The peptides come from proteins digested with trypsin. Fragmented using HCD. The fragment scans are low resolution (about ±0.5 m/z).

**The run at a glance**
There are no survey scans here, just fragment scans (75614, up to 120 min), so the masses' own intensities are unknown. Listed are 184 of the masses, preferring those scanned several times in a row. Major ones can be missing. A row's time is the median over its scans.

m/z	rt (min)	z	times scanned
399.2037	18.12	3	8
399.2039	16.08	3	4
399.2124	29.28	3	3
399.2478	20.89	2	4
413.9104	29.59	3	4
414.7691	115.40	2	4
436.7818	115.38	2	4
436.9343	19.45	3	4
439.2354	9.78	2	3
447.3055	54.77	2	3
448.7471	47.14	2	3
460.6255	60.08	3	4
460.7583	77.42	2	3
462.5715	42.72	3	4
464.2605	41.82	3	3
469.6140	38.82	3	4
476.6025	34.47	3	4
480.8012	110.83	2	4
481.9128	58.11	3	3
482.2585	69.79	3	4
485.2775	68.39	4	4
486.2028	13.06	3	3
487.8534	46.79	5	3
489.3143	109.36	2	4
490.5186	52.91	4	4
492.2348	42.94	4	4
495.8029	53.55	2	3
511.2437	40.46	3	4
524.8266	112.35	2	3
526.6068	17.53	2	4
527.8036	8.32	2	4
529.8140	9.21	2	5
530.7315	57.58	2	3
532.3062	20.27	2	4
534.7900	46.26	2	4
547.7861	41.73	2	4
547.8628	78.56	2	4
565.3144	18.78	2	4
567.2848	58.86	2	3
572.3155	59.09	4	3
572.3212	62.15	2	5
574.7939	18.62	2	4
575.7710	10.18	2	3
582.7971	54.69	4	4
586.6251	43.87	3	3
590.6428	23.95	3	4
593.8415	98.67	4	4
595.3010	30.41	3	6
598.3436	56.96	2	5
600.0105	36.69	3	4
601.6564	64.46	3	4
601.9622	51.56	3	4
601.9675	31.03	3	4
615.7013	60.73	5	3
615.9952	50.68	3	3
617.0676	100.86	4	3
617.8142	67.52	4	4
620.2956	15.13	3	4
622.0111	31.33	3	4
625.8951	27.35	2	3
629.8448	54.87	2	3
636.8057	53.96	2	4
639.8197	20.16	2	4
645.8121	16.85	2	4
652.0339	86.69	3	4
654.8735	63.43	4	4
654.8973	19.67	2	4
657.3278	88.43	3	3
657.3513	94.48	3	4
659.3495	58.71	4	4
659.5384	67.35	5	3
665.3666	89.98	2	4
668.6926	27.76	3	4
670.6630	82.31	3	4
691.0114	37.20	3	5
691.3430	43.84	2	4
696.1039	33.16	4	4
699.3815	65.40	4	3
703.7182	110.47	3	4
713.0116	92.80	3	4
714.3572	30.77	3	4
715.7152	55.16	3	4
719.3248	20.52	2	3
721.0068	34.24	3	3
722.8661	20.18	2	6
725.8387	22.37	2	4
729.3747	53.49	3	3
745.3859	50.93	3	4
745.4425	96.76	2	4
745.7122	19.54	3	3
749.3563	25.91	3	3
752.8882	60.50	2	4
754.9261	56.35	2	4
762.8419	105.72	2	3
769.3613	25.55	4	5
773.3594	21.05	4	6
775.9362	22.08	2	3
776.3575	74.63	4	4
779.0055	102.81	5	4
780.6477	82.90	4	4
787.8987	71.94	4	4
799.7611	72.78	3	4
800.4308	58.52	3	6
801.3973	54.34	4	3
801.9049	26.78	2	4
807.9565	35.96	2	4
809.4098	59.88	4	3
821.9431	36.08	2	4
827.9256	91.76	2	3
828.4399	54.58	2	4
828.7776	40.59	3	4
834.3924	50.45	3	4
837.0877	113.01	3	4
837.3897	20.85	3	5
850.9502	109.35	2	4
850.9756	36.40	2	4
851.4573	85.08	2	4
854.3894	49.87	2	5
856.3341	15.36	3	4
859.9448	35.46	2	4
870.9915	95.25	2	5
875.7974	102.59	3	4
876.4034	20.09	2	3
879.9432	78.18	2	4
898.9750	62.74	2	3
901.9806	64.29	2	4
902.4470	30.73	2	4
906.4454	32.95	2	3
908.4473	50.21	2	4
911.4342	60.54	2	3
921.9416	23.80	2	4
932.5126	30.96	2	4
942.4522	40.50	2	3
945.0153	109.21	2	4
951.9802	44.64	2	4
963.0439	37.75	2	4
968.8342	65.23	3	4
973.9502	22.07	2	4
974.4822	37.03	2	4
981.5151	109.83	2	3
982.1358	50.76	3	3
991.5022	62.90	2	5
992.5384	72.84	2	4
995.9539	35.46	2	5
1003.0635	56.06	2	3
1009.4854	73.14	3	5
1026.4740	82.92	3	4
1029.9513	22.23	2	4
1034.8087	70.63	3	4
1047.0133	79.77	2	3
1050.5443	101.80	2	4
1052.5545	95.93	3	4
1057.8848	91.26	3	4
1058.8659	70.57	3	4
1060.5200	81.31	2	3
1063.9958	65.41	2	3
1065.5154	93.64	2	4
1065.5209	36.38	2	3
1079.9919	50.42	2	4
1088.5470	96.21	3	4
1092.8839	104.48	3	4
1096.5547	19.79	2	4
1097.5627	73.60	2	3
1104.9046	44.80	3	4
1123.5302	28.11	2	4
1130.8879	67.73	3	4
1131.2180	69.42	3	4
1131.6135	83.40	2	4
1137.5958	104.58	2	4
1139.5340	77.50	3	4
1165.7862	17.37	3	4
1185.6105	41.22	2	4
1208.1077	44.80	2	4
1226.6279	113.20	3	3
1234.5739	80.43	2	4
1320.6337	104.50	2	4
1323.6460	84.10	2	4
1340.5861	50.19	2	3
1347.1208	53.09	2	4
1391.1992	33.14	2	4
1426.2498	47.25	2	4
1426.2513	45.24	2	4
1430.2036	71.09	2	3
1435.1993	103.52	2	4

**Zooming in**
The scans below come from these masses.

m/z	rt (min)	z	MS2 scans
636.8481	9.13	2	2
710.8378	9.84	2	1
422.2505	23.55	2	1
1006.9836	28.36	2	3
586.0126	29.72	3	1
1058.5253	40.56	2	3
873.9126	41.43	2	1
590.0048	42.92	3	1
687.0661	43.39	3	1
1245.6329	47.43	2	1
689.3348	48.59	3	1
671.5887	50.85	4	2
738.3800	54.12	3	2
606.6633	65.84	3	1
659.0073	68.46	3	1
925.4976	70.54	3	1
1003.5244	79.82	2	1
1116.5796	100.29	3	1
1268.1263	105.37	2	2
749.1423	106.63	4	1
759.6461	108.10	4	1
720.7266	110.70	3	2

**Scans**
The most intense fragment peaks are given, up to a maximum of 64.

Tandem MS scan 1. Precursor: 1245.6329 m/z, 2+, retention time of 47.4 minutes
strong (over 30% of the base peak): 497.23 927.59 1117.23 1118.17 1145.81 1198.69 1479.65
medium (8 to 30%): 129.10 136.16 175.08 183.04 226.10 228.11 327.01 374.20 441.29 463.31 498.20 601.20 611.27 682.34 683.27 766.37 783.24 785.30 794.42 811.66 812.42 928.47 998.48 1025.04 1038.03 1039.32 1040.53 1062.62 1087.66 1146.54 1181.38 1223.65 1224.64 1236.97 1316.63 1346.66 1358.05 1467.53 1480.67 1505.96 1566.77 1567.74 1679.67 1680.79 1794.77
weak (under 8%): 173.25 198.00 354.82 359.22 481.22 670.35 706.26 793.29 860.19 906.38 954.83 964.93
Peptide matches:
* TVPQTNGLLSPQQSEEVANPPQR - 90%
Ions assigned: 173.25 = a2; 175.08 = y1; 183.04 = b2-H2O; 497.23 = y4; 498.20 = y4 13C; 611.27 = y5; 670.35 = a7; 682.34 = y6; 793.29 = b8-H2O; 794.42 = b8-NH3; 906.38 = b9-H2O; 1145.81 = y21(2+); 1346.66 = b13-H2O; 1479.65 = y13; 1480.67 = y13 13C; 1566.77 = y14; 1567.74 = y14 13C; 1679.67 = y15; 1680.79 = y15 13C

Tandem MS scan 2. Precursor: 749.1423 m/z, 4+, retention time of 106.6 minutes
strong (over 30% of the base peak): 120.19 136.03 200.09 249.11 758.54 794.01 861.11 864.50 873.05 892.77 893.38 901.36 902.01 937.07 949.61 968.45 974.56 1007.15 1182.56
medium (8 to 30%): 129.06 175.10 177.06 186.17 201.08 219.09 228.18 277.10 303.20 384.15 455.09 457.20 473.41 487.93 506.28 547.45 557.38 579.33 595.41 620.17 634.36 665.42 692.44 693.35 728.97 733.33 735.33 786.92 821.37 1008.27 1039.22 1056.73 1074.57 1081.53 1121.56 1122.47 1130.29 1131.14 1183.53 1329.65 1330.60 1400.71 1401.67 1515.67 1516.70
Peptide matches:
* LYNDKVIAGFAGGTADAFTLFELFERK - 99%
Ions assigned: 120.19 = Imm-F; 129.06 = y1-H2O; 136.03 = Imm-Y; 249.11 = a2; 277.10 = b2; 303.20 = y2; 487.93 = b9(2+); 506.28 = b4; 579.33 = y4; 634.36 = b5; 665.42 = y10(2+); 692.44 = y5; 733.33 = b6; 758.54 = y12(2+); 794.01 = y13(2+); 821.37 = y6; 873.05 = y15(2+); 901.36 = y16(2+); 937.07 = y17(2+); 968.45 = y7; 974.56 = b9; 1039.22 = y19(2+); 1074.57 = y20(2+); 1081.53 = y8; 1121.56 = b10; 1122.47 = b10 13C; 1131.14 = y21(2+); 1182.56 = y9; 1183.53 = y9 13C; 1329.65 = y10; 1330.60 = y10 13C; 1400.71 = y11; 1401.67 = y11 13C; 1515.67 = y12; 1516.70 = y12 13C

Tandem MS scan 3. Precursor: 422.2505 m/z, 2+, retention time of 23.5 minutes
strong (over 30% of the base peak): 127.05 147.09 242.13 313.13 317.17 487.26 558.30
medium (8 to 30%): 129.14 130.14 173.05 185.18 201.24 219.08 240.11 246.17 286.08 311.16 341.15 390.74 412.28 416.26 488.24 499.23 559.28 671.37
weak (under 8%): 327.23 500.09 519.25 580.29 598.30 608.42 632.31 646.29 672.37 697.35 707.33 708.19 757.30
Peptide matches:
* GDLAAVAVK - 99%
Ions assigned: 129.14 = y1-H2O; 147.09 = y1; 173.05 = b2; 246.17 = y2; 286.08 = b3; 317.17 = y3; 416.26 = y4; 487.26 = y5; 488.24 = y5 13C; 499.23 = a6; 558.30 = y6; 559.28 = y6 13C; 580.29 = b7-H2O; 598.30 = b7; 671.37 = y7; 672.37 = y7 13C; 697.35 = b8

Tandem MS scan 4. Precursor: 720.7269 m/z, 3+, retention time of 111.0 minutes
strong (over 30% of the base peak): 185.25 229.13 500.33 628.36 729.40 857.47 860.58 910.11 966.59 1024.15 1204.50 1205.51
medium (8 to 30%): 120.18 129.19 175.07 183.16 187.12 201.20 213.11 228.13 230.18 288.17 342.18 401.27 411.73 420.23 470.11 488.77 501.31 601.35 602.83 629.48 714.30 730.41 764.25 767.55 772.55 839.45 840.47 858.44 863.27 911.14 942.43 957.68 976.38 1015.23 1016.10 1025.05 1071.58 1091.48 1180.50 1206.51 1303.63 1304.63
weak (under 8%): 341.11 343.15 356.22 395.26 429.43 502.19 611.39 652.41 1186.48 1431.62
Peptide matches:
* LDLVSREEFDVQTQVLLR - 99%
Ions assigned: 120.18 = Imm-F; 175.07 = y1; 201.20 = y3(2+) or a2; 229.13 = b2; 288.17 = y2; 342.18 = b3; 356.22 = y6-H2O(2+); 401.27 = y3; 429.43 = y7(2+); 500.33 = y4; 501.31 = y4 13C; 602.83 = b10(2+); 611.39 = y5-NH3; 628.36 = y5; 629.48 = y5 13C; 652.41 = b11(2+); 729.40 = y6; 730.41 = y6 13C; 839.45 = y7-H2O; 840.47 = y7-NH3; 857.47 = y7; 858.44 = y7 13C; 860.58 = y14(2+); 910.11 = y15(2+); 942.43 = b8; 957.68 = y16-H2O(2+); 966.59 = y16(2+); 1015.23 = y17-H2O(2+); 1024.15 = y17(2+); 1071.58 = y9; 1186.48 = b10-H2O; 1204.50 = b10; 1205.51 = b10 13C; 1303.63 = b11; 1304.63 = b11 13C; 1431.62 = b12

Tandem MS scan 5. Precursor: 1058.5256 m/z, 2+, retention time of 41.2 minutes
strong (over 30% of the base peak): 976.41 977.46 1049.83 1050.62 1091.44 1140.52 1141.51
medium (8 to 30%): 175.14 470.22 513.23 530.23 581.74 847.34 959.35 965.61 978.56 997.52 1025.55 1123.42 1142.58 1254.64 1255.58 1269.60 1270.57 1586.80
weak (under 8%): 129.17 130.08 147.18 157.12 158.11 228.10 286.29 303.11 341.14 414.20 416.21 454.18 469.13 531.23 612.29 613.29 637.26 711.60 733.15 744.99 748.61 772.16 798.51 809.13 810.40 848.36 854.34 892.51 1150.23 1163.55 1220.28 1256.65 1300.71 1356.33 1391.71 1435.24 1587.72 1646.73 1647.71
Peptide matches:
* RIAEAAWQVN[+0.9840]ESTENIGAR - 99%
Ions assigned: 129.17 = a1; 157.12 = y1-H2O; 158.11 = y1-NH3; 175.14 = y1; 228.10 = y2-H2O; 303.11 = y3; 341.14 = b3; 416.21 = y4; 470.22 = b4; 513.23 = a5 or y5-NH3; 530.23 = y5; 531.23 = y5 13C; 612.29 = b6; 798.51 = b7; 847.34 = y8; 848.36 = y8 13C; 959.35 = y9-NH3; 976.41 = y9; 977.46 = y9 13C; 997.52 = a9; 1025.55 = b9; 1049.83 = precursor-H2O(2+); 1091.44 = y10; 1123.42 = b10-NH3; 1140.52 = b10; 1141.51 = b10 13C; 1269.60 = b11; 1270.57 = b11 13C; 1300.71 = y12-H2O; 1586.80 = b14; 1587.72 = b14 13C; 1646.73 = y15; 1647.71 = y15 13C

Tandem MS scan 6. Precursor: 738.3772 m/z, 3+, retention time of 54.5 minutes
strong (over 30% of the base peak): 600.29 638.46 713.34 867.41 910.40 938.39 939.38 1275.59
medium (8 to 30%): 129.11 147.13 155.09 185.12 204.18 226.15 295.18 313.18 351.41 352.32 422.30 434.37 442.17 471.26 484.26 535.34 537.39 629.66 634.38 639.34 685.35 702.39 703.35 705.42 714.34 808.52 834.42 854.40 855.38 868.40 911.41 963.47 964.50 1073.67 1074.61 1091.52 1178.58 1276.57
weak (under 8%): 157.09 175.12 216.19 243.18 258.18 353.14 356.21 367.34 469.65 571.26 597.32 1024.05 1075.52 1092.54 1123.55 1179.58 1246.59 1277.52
Peptide matches:
* RQAN[+0.9840]ELPGAPSQEEAVIAFGK - 90%
* RQ[+0.9840]ANELPGAPSQEEAVIAFGK - 10%
The doubt is over which residue is modified.
Ions assigned (best match): 129.11 = a1 or y1-H2O; 147.13 = y1; 204.18 = y2; 356.21 = b3; 422.30 = y4; 434.37 = b8(2+); 469.65 = b9(2+); 471.26 = b4; 535.34 = y5; 537.39 = y10-H2O(2+); 600.29 = b5; 634.38 = y6; 638.46 = y12(2+); 685.35 = a6; 702.39 = y14(2+); 705.42 = y7; 713.34 = b6; 714.34 = b6 13C; 834.42 = y8; 867.41 = b8; 868.40 = b8 13C; 938.39 = b9; 939.38 = b9 13C; 963.47 = y9; 964.50 = y9 13C; 1091.52 = y10; 1092.54 = y10 13C; 1178.58 = y11; 1179.58 = y11 13C; 1275.59 = y12; 1276.57 = y12 13C

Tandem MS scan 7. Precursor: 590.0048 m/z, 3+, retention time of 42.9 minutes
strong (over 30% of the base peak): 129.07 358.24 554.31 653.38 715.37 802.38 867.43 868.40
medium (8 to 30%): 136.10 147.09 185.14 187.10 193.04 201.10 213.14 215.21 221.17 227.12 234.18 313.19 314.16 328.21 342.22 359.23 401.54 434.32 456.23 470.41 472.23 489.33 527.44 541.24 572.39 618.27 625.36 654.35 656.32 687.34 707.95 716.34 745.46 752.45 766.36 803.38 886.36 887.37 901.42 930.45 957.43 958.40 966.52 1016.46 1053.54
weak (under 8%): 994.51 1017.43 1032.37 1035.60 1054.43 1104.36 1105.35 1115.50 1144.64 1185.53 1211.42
Peptide matches:
* ANRVLVVDVSPETQLK - 99%
Ions assigned: 129.07 = y1-H2O; 147.09 = y1; 221.17 = b4(2+); 314.16 = a3; 342.22 = b3; 358.24 = y6(2+); 434.32 = b8(2+); 472.23 = y4-NH3; 489.33 = y4; 527.44 = b10(2+); 554.31 = b5; 618.27 = y5; 625.36 = a6; 653.38 = b6; 654.35 = b6 13C; 715.37 = y6; 716.34 = y6 13C; 752.45 = b7; 802.38 = y7; 803.38 = y7 13C; 867.43 = b8; 868.40 = b8 13C; 901.42 = y8; 966.52 = b9; 1016.46 = y9; 1017.43 = y9 13C; 1035.60 = b10-H2O; 1053.54 = b10; 1054.43 = b10 13C; 1115.50 = y10

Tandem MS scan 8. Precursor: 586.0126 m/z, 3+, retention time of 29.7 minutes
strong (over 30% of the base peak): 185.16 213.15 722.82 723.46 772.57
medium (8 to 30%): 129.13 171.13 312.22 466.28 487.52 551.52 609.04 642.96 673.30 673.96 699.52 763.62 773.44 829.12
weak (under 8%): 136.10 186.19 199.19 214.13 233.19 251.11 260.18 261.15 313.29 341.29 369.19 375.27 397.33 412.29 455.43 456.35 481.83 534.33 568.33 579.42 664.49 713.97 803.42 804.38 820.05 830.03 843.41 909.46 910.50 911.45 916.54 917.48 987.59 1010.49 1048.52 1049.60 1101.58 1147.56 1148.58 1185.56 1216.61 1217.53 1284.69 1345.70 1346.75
Peptide matches:
* VLVVEDNALLRHHLK - 99%
Ions assigned: 129.13 = y1-H2O; 185.16 = a2; 199.19 = y3(2+); 213.15 = b2; 260.18 = y2; 312.22 = b3; 397.33 = y3; 534.33 = y4; 551.52 = y9(2+); 609.04 = y10(2+); 664.49 = y11-H2O(2+); 673.30 = y11(2+) or y5-NH3; 713.97 = y12-H2O(2+); 722.82 = y12(2+); 763.62 = y13-H2O(2+); 772.57 = y13(2+); 803.42 = y6; 804.38 = y6 13C; 820.05 = y14-H2O(2+); 829.12 = y14(2+); 916.54 = y7; 917.48 = y7 13C; 987.59 = y8; 1048.52 = b10-H2O; 1101.58 = y9; 1216.61 = y10; 1217.53 = y10 13C; 1345.70 = y11

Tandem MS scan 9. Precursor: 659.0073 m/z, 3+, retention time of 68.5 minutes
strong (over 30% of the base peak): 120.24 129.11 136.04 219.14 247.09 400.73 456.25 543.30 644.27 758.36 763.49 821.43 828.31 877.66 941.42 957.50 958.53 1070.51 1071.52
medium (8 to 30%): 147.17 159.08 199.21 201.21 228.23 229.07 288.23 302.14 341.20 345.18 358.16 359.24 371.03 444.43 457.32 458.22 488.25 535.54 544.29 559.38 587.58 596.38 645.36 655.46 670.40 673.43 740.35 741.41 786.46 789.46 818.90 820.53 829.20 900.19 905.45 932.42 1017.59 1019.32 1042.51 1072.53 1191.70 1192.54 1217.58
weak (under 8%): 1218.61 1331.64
Peptide matches:
* FVRDFYLEFNTSPAIR - 99%
Ions assigned: 136.04 = Imm-Y; 219.14 = a2; 247.09 = b2; 288.23 = y2; 341.20 = y3-H2O; 359.24 = y3; 456.25 = y4; 543.30 = y5; 544.29 = y5 13C; 644.27 = y6; 645.36 = y6 13C; 740.35 = y7-H2O; 741.41 = y7-NH3; 758.36 = y7; 828.31 = b6; 829.20 = b6 13C; 905.45 = y8; 941.42 = b7; 1070.51 = b8; 1071.52 = b8 13C; 1217.58 = b9; 1218.61 = b9 13C; 1331.64 = b10

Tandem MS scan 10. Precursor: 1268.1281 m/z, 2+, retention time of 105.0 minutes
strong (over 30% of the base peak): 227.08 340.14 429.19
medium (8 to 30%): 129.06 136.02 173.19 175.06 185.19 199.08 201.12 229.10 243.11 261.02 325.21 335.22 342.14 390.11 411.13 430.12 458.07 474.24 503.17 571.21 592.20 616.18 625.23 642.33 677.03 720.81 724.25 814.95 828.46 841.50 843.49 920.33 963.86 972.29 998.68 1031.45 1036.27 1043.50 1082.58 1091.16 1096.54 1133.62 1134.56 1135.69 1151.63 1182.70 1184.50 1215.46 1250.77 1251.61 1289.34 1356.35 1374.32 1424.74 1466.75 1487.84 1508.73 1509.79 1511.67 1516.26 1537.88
Peptide matches:
* NNLDNAVEQLRQITGNYYPELA - 90%
Ions assigned: 136.02 = Imm-Y; 185.19 = y2-H2O; 201.12 = a2; 229.10 = b2; 325.21 = b3-NH3; 342.14 = b3; 429.19 = y4; 430.12 = y4 13C; 571.21 = b5; 592.20 = y5; 625.23 = b6-NH3; 642.33 = b6; 724.25 = b7-NH3; 1424.74 = y12; 1508.73 = b13; 1509.79 = b13 13C; 1537.88 = y13

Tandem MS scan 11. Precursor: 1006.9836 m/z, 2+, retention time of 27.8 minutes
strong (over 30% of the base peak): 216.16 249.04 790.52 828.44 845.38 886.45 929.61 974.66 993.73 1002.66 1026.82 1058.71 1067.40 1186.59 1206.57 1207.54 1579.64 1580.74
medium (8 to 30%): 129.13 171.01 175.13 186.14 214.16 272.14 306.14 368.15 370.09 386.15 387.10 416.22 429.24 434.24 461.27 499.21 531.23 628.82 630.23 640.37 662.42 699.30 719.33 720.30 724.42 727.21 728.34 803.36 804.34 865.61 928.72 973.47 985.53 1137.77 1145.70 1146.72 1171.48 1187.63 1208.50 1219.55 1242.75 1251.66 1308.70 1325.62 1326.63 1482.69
Peptide matches:
* TM[+15.9949]GKPPVDDDIPAEEQVR - 99%
Ions assigned: 175.13 = y1; 249.04 = b2; 306.14 = b3; 416.22 = b4-H2O; 434.24 = b4; 531.23 = b5 or y4; 699.30 = a7; 727.21 = b7; 790.52 = y14(2+); 828.44 = y7; 1171.48 = y10; 1325.62 = a13; 1482.69 = y13 or b14; 1579.64 = y14; 1580.74 = y14 13C

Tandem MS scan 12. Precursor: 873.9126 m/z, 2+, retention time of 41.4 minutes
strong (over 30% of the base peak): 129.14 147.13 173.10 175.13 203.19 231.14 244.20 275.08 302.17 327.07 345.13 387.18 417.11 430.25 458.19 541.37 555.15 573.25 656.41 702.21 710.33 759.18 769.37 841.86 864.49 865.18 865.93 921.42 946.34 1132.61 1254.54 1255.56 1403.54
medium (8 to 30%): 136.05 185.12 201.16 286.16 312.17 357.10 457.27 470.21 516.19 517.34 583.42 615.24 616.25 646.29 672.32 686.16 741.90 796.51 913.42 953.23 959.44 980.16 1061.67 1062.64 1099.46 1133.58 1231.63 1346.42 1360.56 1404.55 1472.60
Peptide matches:
* TELGDVADHYEELQK - 99%
Ions assigned: 129.14 = y1-H2O; 136.05 = Imm-Y; 147.13 = y1; 203.19 = a2; 231.14 = b2; 275.08 = y2; 516.19 = b5; 517.34 = y4; 615.24 = b6; 616.25 = y10(2+) or b11(2+); 646.29 = y5; 686.16 = b7; 702.21 = y12(2+); 759.18 = y13(2+); 865.18 = precursor-H2O(2+); 946.34 = y7; 1061.67 = y8; 1132.61 = y9; 1133.58 = y9 13C; 1231.63 = y10; 1346.42 = y11; 1403.54 = y12; 1404.55 = y12 13C; 1472.60 = b13

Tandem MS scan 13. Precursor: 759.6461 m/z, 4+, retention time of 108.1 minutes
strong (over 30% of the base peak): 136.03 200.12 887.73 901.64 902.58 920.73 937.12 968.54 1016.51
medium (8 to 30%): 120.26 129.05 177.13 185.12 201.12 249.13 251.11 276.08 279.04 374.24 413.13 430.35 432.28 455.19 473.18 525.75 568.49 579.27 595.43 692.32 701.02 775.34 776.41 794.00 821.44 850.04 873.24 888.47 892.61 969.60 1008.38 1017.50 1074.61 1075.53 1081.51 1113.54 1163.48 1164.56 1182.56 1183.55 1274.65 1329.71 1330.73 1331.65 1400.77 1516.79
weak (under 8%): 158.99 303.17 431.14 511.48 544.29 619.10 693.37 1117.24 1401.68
Relative to scan 2, this peptide measures about 42.02 Da heavier. Shared peaks include that scan's y9, y10, y11, y13(2+), y15(2+), y16(2+), y17(2+) and y20(2+). Moved by the same mass: scan 2's b6 to 775.34, b9 to 1016.51, b10 to 1163.48.
Peptide matches:
* [+42.0106]-LYNDKVIAGFAGGTADAFTLFELFERK - 55%
* LYNDK[+42.0106]VIAGFAGGTADAFTLFELFERK - 20%
* none of these - 25%
The doubt is over which residue is modified.
Ions assigned (best match): 120.26 = Imm-F; 129.05 = y1-H2O; 136.03 = Imm-Y; 303.17 = y2; 432.28 = y3; 579.27 = y4; 619.10 = y17-H2O(3+); 692.32 = y5; 701.02 = y11(2+); 775.34 = b6; 776.41 = b6 13C; 794.00 = y13(2+); 821.44 = y6; 873.24 = y15(2+); 888.47 = b7; 892.61 = y16-H2O(2+); 901.64 = y16(2+); 937.12 = y17(2+); 968.54 = y7; 1016.51 = b9; 1017.50 = b9 13C; 1074.61 = y20(2+); 1081.51 = y8; 1163.48 = b10; 1164.56 = y9-H2O; 1182.56 = y9; 1183.55 = y9 13C; 1274.65 = b12-NH3; 1329.71 = y10; 1330.73 = y10 13C; 1400.77 = y11; 1401.68 = y11 13C

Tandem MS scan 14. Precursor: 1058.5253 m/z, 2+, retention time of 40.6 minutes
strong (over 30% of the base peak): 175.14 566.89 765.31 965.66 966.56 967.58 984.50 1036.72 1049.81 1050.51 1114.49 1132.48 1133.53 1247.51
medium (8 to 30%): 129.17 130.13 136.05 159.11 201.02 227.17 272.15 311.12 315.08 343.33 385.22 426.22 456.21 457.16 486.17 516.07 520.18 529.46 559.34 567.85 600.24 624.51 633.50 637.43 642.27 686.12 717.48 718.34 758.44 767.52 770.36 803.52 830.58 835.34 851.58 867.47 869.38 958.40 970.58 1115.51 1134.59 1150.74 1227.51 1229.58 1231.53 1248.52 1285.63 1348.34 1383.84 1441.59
Peptide matches:
* IAEAAWQVN[+0.9840]ESTENIGARR - 99%
Ions assigned: 159.11 = Imm-W; 175.14 = y1; 385.22 = b4; 456.21 = b5; 566.89 = y10(2+); 642.27 = b6; 686.12 = y6; 770.36 = b7; 869.38 = b8; 966.56 = y17(2+); 984.50 = b9; 1049.81 = precursor-H2O(2+); 1132.48 = y10; 1133.53 = y10 13C; 1229.58 = y11-H2O; 1247.51 = y11; 1248.52 = y11 13C

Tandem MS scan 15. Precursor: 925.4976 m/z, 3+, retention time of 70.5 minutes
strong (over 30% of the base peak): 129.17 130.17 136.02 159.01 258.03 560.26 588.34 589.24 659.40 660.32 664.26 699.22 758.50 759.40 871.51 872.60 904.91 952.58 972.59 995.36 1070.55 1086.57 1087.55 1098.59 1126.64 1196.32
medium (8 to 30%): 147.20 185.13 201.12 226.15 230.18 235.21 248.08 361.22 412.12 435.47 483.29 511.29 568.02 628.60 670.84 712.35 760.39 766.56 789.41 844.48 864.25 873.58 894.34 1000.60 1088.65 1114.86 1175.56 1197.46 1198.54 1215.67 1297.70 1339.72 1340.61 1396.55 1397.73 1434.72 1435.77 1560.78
Peptide matches:
* WAKPKELEDLEGYQNTIVAGGLITK selected as M+1 - 55%
* WAKPKELEDLEGYQN[+0.9840]TIVAGGLITK - 30%
* none of these - 15%
Ions assigned (best match): 129.17 = y1-H2O; 136.02 = Imm-Y; 147.20 = y1; 159.01 = Imm-W; 230.18 = y2-H2O or a2; 248.08 = y2; 258.03 = b2; 361.22 = y3; 483.29 = b4; 588.34 = y6; 659.40 = y7; 660.32 = y7 13C; 670.84 = b11(2+); 699.22 = b12(2+); 712.35 = a6; 758.50 = y8; 759.40 = y8 13C; 844.48 = b14(2+); 871.51 = y9; 972.59 = y10; 1086.57 = y11; 1087.55 = y11 13C; 1198.54 = b22-NH3(2+) or b22-H2O(2+); 1339.72 = b11; 1340.61 = b11 13C; 1396.55 = b12; 1397.73 = b12 13C; 1434.72 = y14

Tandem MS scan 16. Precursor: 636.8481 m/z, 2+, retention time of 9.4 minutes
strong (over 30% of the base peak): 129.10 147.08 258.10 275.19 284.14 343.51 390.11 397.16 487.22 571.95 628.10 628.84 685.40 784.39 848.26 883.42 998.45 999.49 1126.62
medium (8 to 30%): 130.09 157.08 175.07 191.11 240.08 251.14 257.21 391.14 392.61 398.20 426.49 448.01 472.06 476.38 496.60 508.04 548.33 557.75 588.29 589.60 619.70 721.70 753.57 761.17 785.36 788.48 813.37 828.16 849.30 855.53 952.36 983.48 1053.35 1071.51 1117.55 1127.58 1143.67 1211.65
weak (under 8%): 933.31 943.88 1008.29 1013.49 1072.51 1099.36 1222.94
Peptide matches:
* RESAQLVVDQK - 99%
Ions assigned: 129.10 = a1; 147.08 = y1; 257.21 = y2-H2O; 258.10 = a2; 275.19 = y2; 390.11 = y3; 588.29 = y5; 628.10 = precursor-H2O(2+); 685.40 = b6; 784.39 = b7; 785.36 = b7 13C; 883.42 = b8; 998.45 = b9; 999.49 = b9 13C; 1126.62 = b10; 1127.58 = b10 13C

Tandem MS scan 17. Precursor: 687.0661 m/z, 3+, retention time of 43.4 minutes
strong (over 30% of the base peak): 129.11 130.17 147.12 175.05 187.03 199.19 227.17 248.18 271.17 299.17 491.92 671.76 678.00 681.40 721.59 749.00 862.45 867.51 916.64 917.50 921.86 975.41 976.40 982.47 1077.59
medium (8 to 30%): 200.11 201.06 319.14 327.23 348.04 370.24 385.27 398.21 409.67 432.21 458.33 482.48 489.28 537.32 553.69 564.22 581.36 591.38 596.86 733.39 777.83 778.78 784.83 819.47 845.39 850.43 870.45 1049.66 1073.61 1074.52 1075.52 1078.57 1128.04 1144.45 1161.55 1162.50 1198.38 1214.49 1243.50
Peptide matches:
* IIINRQEPLHQVWLATK - 99%
Ions assigned: 129.11 = y1-H2O; 147.12 = y1; 199.19 = a2; 227.17 = b2; 248.18 = y2; 319.14 = y3; 432.21 = y4; 491.92 = y8(2+); 596.86 = y10(2+); 671.76 = b11(2+); 681.40 = precursor-H2O(3+); 721.59 = b12(2+); 845.39 = y7; 850.43 = b7-NH3; 867.51 = b7; 917.50 = y15(2+); 982.47 = y8; 1077.59 = b9; 1078.57 = b9 13C

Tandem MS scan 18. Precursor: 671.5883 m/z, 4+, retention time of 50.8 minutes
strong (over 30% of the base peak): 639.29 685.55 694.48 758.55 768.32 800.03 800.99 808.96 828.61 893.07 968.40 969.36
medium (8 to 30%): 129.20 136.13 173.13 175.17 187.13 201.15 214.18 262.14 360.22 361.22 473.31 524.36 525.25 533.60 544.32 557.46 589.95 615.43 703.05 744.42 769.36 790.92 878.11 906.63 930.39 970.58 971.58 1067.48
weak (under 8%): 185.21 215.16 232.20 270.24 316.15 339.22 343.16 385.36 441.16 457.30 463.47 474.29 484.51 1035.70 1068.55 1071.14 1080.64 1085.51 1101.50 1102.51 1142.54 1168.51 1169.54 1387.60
Peptide matches:
* LLRFASTHTDSSAQTVSLEDYVSR - 99%
Ions assigned: 136.13 = Imm-Y; 175.17 = y1; 262.14 = y2; 343.16 = y3-H2O; 441.16 = y7(2+); 524.36 = y4; 615.43 = b11(2+); 639.29 = y5; 685.55 = b13-H2O(2+); 694.48 = b13(2+); 758.55 = b14(2+); 768.32 = y6; 769.36 = y6 13C; 800.03 = b15-H2O(2+); 808.96 = b15(2+); 828.61 = y15(2+); 893.07 = b17-H2O(2+); 968.40 = y8; 969.36 = y8 13C; 1067.48 = y9; 1068.55 = y9 13C; 1080.64 = b20(2+); 1142.54 = b10; 1168.51 = y10; 1169.54 = y10 13C; 1387.60 = b13

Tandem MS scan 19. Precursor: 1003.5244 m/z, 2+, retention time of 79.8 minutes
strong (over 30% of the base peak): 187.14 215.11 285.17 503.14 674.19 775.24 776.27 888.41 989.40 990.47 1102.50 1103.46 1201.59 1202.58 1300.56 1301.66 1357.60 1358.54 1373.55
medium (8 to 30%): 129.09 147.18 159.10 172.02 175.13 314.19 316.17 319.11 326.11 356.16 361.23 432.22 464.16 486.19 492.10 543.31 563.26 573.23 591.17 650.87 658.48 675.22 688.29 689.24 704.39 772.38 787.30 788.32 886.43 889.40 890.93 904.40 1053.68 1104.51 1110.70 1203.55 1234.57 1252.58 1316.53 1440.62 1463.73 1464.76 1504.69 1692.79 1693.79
Peptide matches:
* TLVGN[+0.9840]GYVVITITPSEGER - 95%
Ions assigned: 175.13 = y1; 187.14 = a2; 215.11 = b2; 314.19 = b3; 361.23 = y3; 486.19 = b5; 543.31 = b6; 650.87 = y12(2+); 674.19 = y6; 675.22 = y6 13C; 688.29 = b7-H2O; 689.24 = b7-NH3; 775.24 = y7; 776.27 = y7 13C; 787.30 = b8-H2O; 886.43 = b9-H2O; 888.41 = y8; 889.40 = y8 13C; 904.40 = b9; 989.40 = y9; 990.47 = y9 13C; 1102.50 = y10; 1103.46 = y10 13C; 1201.59 = y11; 1202.58 = y11 13C; 1300.56 = y12; 1301.66 = y12 13C; 1463.73 = y13; 1464.76 = y13 13C; 1692.79 = y16; 1693.79 = y16 13C

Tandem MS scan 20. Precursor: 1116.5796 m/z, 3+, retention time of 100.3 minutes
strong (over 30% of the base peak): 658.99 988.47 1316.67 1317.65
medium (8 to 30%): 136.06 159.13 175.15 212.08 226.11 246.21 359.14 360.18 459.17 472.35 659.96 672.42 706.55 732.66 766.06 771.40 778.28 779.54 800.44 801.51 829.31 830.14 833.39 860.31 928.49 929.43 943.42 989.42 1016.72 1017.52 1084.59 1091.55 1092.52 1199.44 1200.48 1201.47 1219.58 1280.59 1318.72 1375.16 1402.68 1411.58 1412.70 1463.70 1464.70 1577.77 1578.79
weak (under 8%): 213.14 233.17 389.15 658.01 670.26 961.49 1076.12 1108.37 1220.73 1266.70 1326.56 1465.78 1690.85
Peptide matches:
* [+42.0106]-FLDEKGQQPNPDFVLNFPQYQGASILLAR - 60%
* FLDEK[+42.0106]GQQPNPDFVLNFPQYQGASILLAR - 15%
* none of these - 25%
The doubt is over which residue is modified.
Ions assigned (best match): 136.06 = Imm-Y; 175.15 = y1; 246.21 = y2; 359.14 = y3; 472.35 = y4; 658.99 = y12(2+); 672.42 = y6; 706.55 = b12(2+); 800.44 = y8; 801.51 = y8 13C; 829.31 = b14(2+); 860.31 = b7; 928.49 = y9; 929.43 = y9 13C; 943.42 = b16(2+); 988.47 = b8; 989.42 = b8 13C; 1016.72 = b17(2+); 1091.55 = y10; 1092.52 = y10 13C; 1199.44 = b10; 1200.48 = b10 13C; 1219.58 = y11; 1220.73 = y11 13C; 1316.67 = y12; 1317.65 = y12 13C; 1411.58 = b12; 1463.70 = y13; 1464.70 = y13 13C; 1577.77 = y14; 1578.79 = y14 13C; 1690.85 = y15

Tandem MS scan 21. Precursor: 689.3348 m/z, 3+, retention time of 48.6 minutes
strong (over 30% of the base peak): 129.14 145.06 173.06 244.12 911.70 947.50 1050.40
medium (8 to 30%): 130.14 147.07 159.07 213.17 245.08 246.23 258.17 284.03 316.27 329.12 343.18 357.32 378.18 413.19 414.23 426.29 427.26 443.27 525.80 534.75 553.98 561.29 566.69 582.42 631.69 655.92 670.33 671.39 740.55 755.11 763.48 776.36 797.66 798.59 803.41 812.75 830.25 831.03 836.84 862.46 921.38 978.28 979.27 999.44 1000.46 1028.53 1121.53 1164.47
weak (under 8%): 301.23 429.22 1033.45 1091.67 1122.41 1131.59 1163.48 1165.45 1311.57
Peptide matches:
* TAAYGHFGRDSFPWEVPK selected as M+1 - 30%
* none of these - 70%
Ions assigned: 129.14 = y1-H2O; 145.06 = a2; 147.07 = y1; 159.07 = Imm-W; 173.06 = b2; 244.12 = y2 or b3; 301.23 = b6(2+); 343.18 = y3; 378.18 = y6(2+); 534.75 = y13(3+); 582.42 = b11(2+); 655.92 = b12(2+); 797.66 = b14(2+); 830.25 = y14(2+); 911.70 = y15(2+) or b16(2+); 1163.48 = b11

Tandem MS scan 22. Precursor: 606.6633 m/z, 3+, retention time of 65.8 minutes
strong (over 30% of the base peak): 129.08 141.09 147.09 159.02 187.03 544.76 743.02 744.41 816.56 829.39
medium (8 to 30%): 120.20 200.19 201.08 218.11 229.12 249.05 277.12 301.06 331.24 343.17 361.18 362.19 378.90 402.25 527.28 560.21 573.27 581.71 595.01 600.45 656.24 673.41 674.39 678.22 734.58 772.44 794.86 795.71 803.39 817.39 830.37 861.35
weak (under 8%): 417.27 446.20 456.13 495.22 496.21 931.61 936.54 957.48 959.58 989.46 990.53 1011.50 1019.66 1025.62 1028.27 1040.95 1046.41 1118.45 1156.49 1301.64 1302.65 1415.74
Peptide matches:
* GEFEERLKGVLNDLAK - 99%
Ions assigned: 120.20 = Imm-F; 129.08 = y1-H2O; 147.09 = y1; 159.02 = a2; 187.03 = b2; 200.19 = y2-H2O; 201.08 = y2-NH3; 218.11 = y2; 331.24 = y3; 446.20 = y4; 495.22 = b8(2+); 527.28 = y10-NH3(2+) or y10-H2O(2+); 544.76 = y14(3+); 560.21 = y5; 573.27 = b10(2+); 656.24 = y6-NH3; 673.41 = y6; 743.02 = y13(2+); 744.41 = b13(2+); 772.44 = y7; 816.56 = y14(2+); 829.39 = y8; 830.37 = y8 13C; 861.35 = b7; 957.48 = y9; 989.46 = b8; 1046.41 = b9

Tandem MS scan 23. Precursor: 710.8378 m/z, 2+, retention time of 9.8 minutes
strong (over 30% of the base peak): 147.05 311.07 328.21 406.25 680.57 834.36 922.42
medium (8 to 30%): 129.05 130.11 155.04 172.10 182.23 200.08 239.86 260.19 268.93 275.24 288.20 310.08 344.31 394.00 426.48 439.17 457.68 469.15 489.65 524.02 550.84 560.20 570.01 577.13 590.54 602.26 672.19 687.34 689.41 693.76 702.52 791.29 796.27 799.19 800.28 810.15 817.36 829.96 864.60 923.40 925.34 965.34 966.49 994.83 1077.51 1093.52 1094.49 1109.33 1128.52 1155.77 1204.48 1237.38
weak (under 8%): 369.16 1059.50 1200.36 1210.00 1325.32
Peptide matches:
* QAQQMQEK[+43.0058]MQK - 90%
Ions assigned: 129.05 = y1-H2O; 130.11 = y1-NH3; 147.05 = y1; 172.10 = a2; 182.23 = b2-H2O; 200.08 = b2; 275.24 = y2; 310.08 = b3-H2O; 311.07 = b3-NH3; 328.21 = b3; 406.25 = y3; 439.17 = b4-NH3; 560.20 = y4-NH3; 577.13 = y4; 689.41 = y5-NH3; 817.36 = y6-NH3; 834.36 = y6; 965.34 = y7; 1093.52 = y8; 1128.52 = b9-H2O; 1204.48 = y9-NH3

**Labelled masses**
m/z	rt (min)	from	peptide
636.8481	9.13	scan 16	RESAQLVVDQK
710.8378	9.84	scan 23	QAQQMQEK[+43.0058]MQK
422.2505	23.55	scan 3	GDLAAVAVK
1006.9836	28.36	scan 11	TM[+15.9949]GKPPVDDDIPAEEQVR
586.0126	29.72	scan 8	VLVVEDNALLRHHLK
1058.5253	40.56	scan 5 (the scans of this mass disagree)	RIAEAAWQVN[+0.9840]ESTENIGAR
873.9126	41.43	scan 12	TELGDVADHYEELQK
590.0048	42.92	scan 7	ANRVLVVDVSPETQLK
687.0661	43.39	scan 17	IIINRQEPLHQVWLATK
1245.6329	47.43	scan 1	TVPQTNGLLSPQQSEEVANPPQR
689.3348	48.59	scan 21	TAAYGHFGRDSFPWEVPK selected as M+1 (only a guess)
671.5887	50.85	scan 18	LLRFASTHTDSSAQTVSLEDYVSR
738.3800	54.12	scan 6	RQAN[+0.9840]ELPGAPSQEEAVIAFGK (site uncertain)
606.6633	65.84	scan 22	GEFEERLKGVLNDLAK
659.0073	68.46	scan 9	FVRDFYLEFNTSPAIR
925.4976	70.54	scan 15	WAKPKELEDLEGYQNTIVAGGLITK selected as M+1 (modification uncertain)
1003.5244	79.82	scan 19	TLVGN[+0.9840]GYVVITITPSEGER
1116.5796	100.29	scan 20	[+42.0106]-FLDEKGQQPNPDFVLNFPQYQGASILLAR (uncertain)
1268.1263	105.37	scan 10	NNLDNAVEQLRQITGNYYPELA
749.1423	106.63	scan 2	LYNDKVIAGFAGGTADAFTLFELFERK
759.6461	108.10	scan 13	[+42.0106]-LYNDKVIAGFAGGTADAFTLFELFERK (uncertain)
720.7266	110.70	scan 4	LDLVSREEFDVQTQVLLR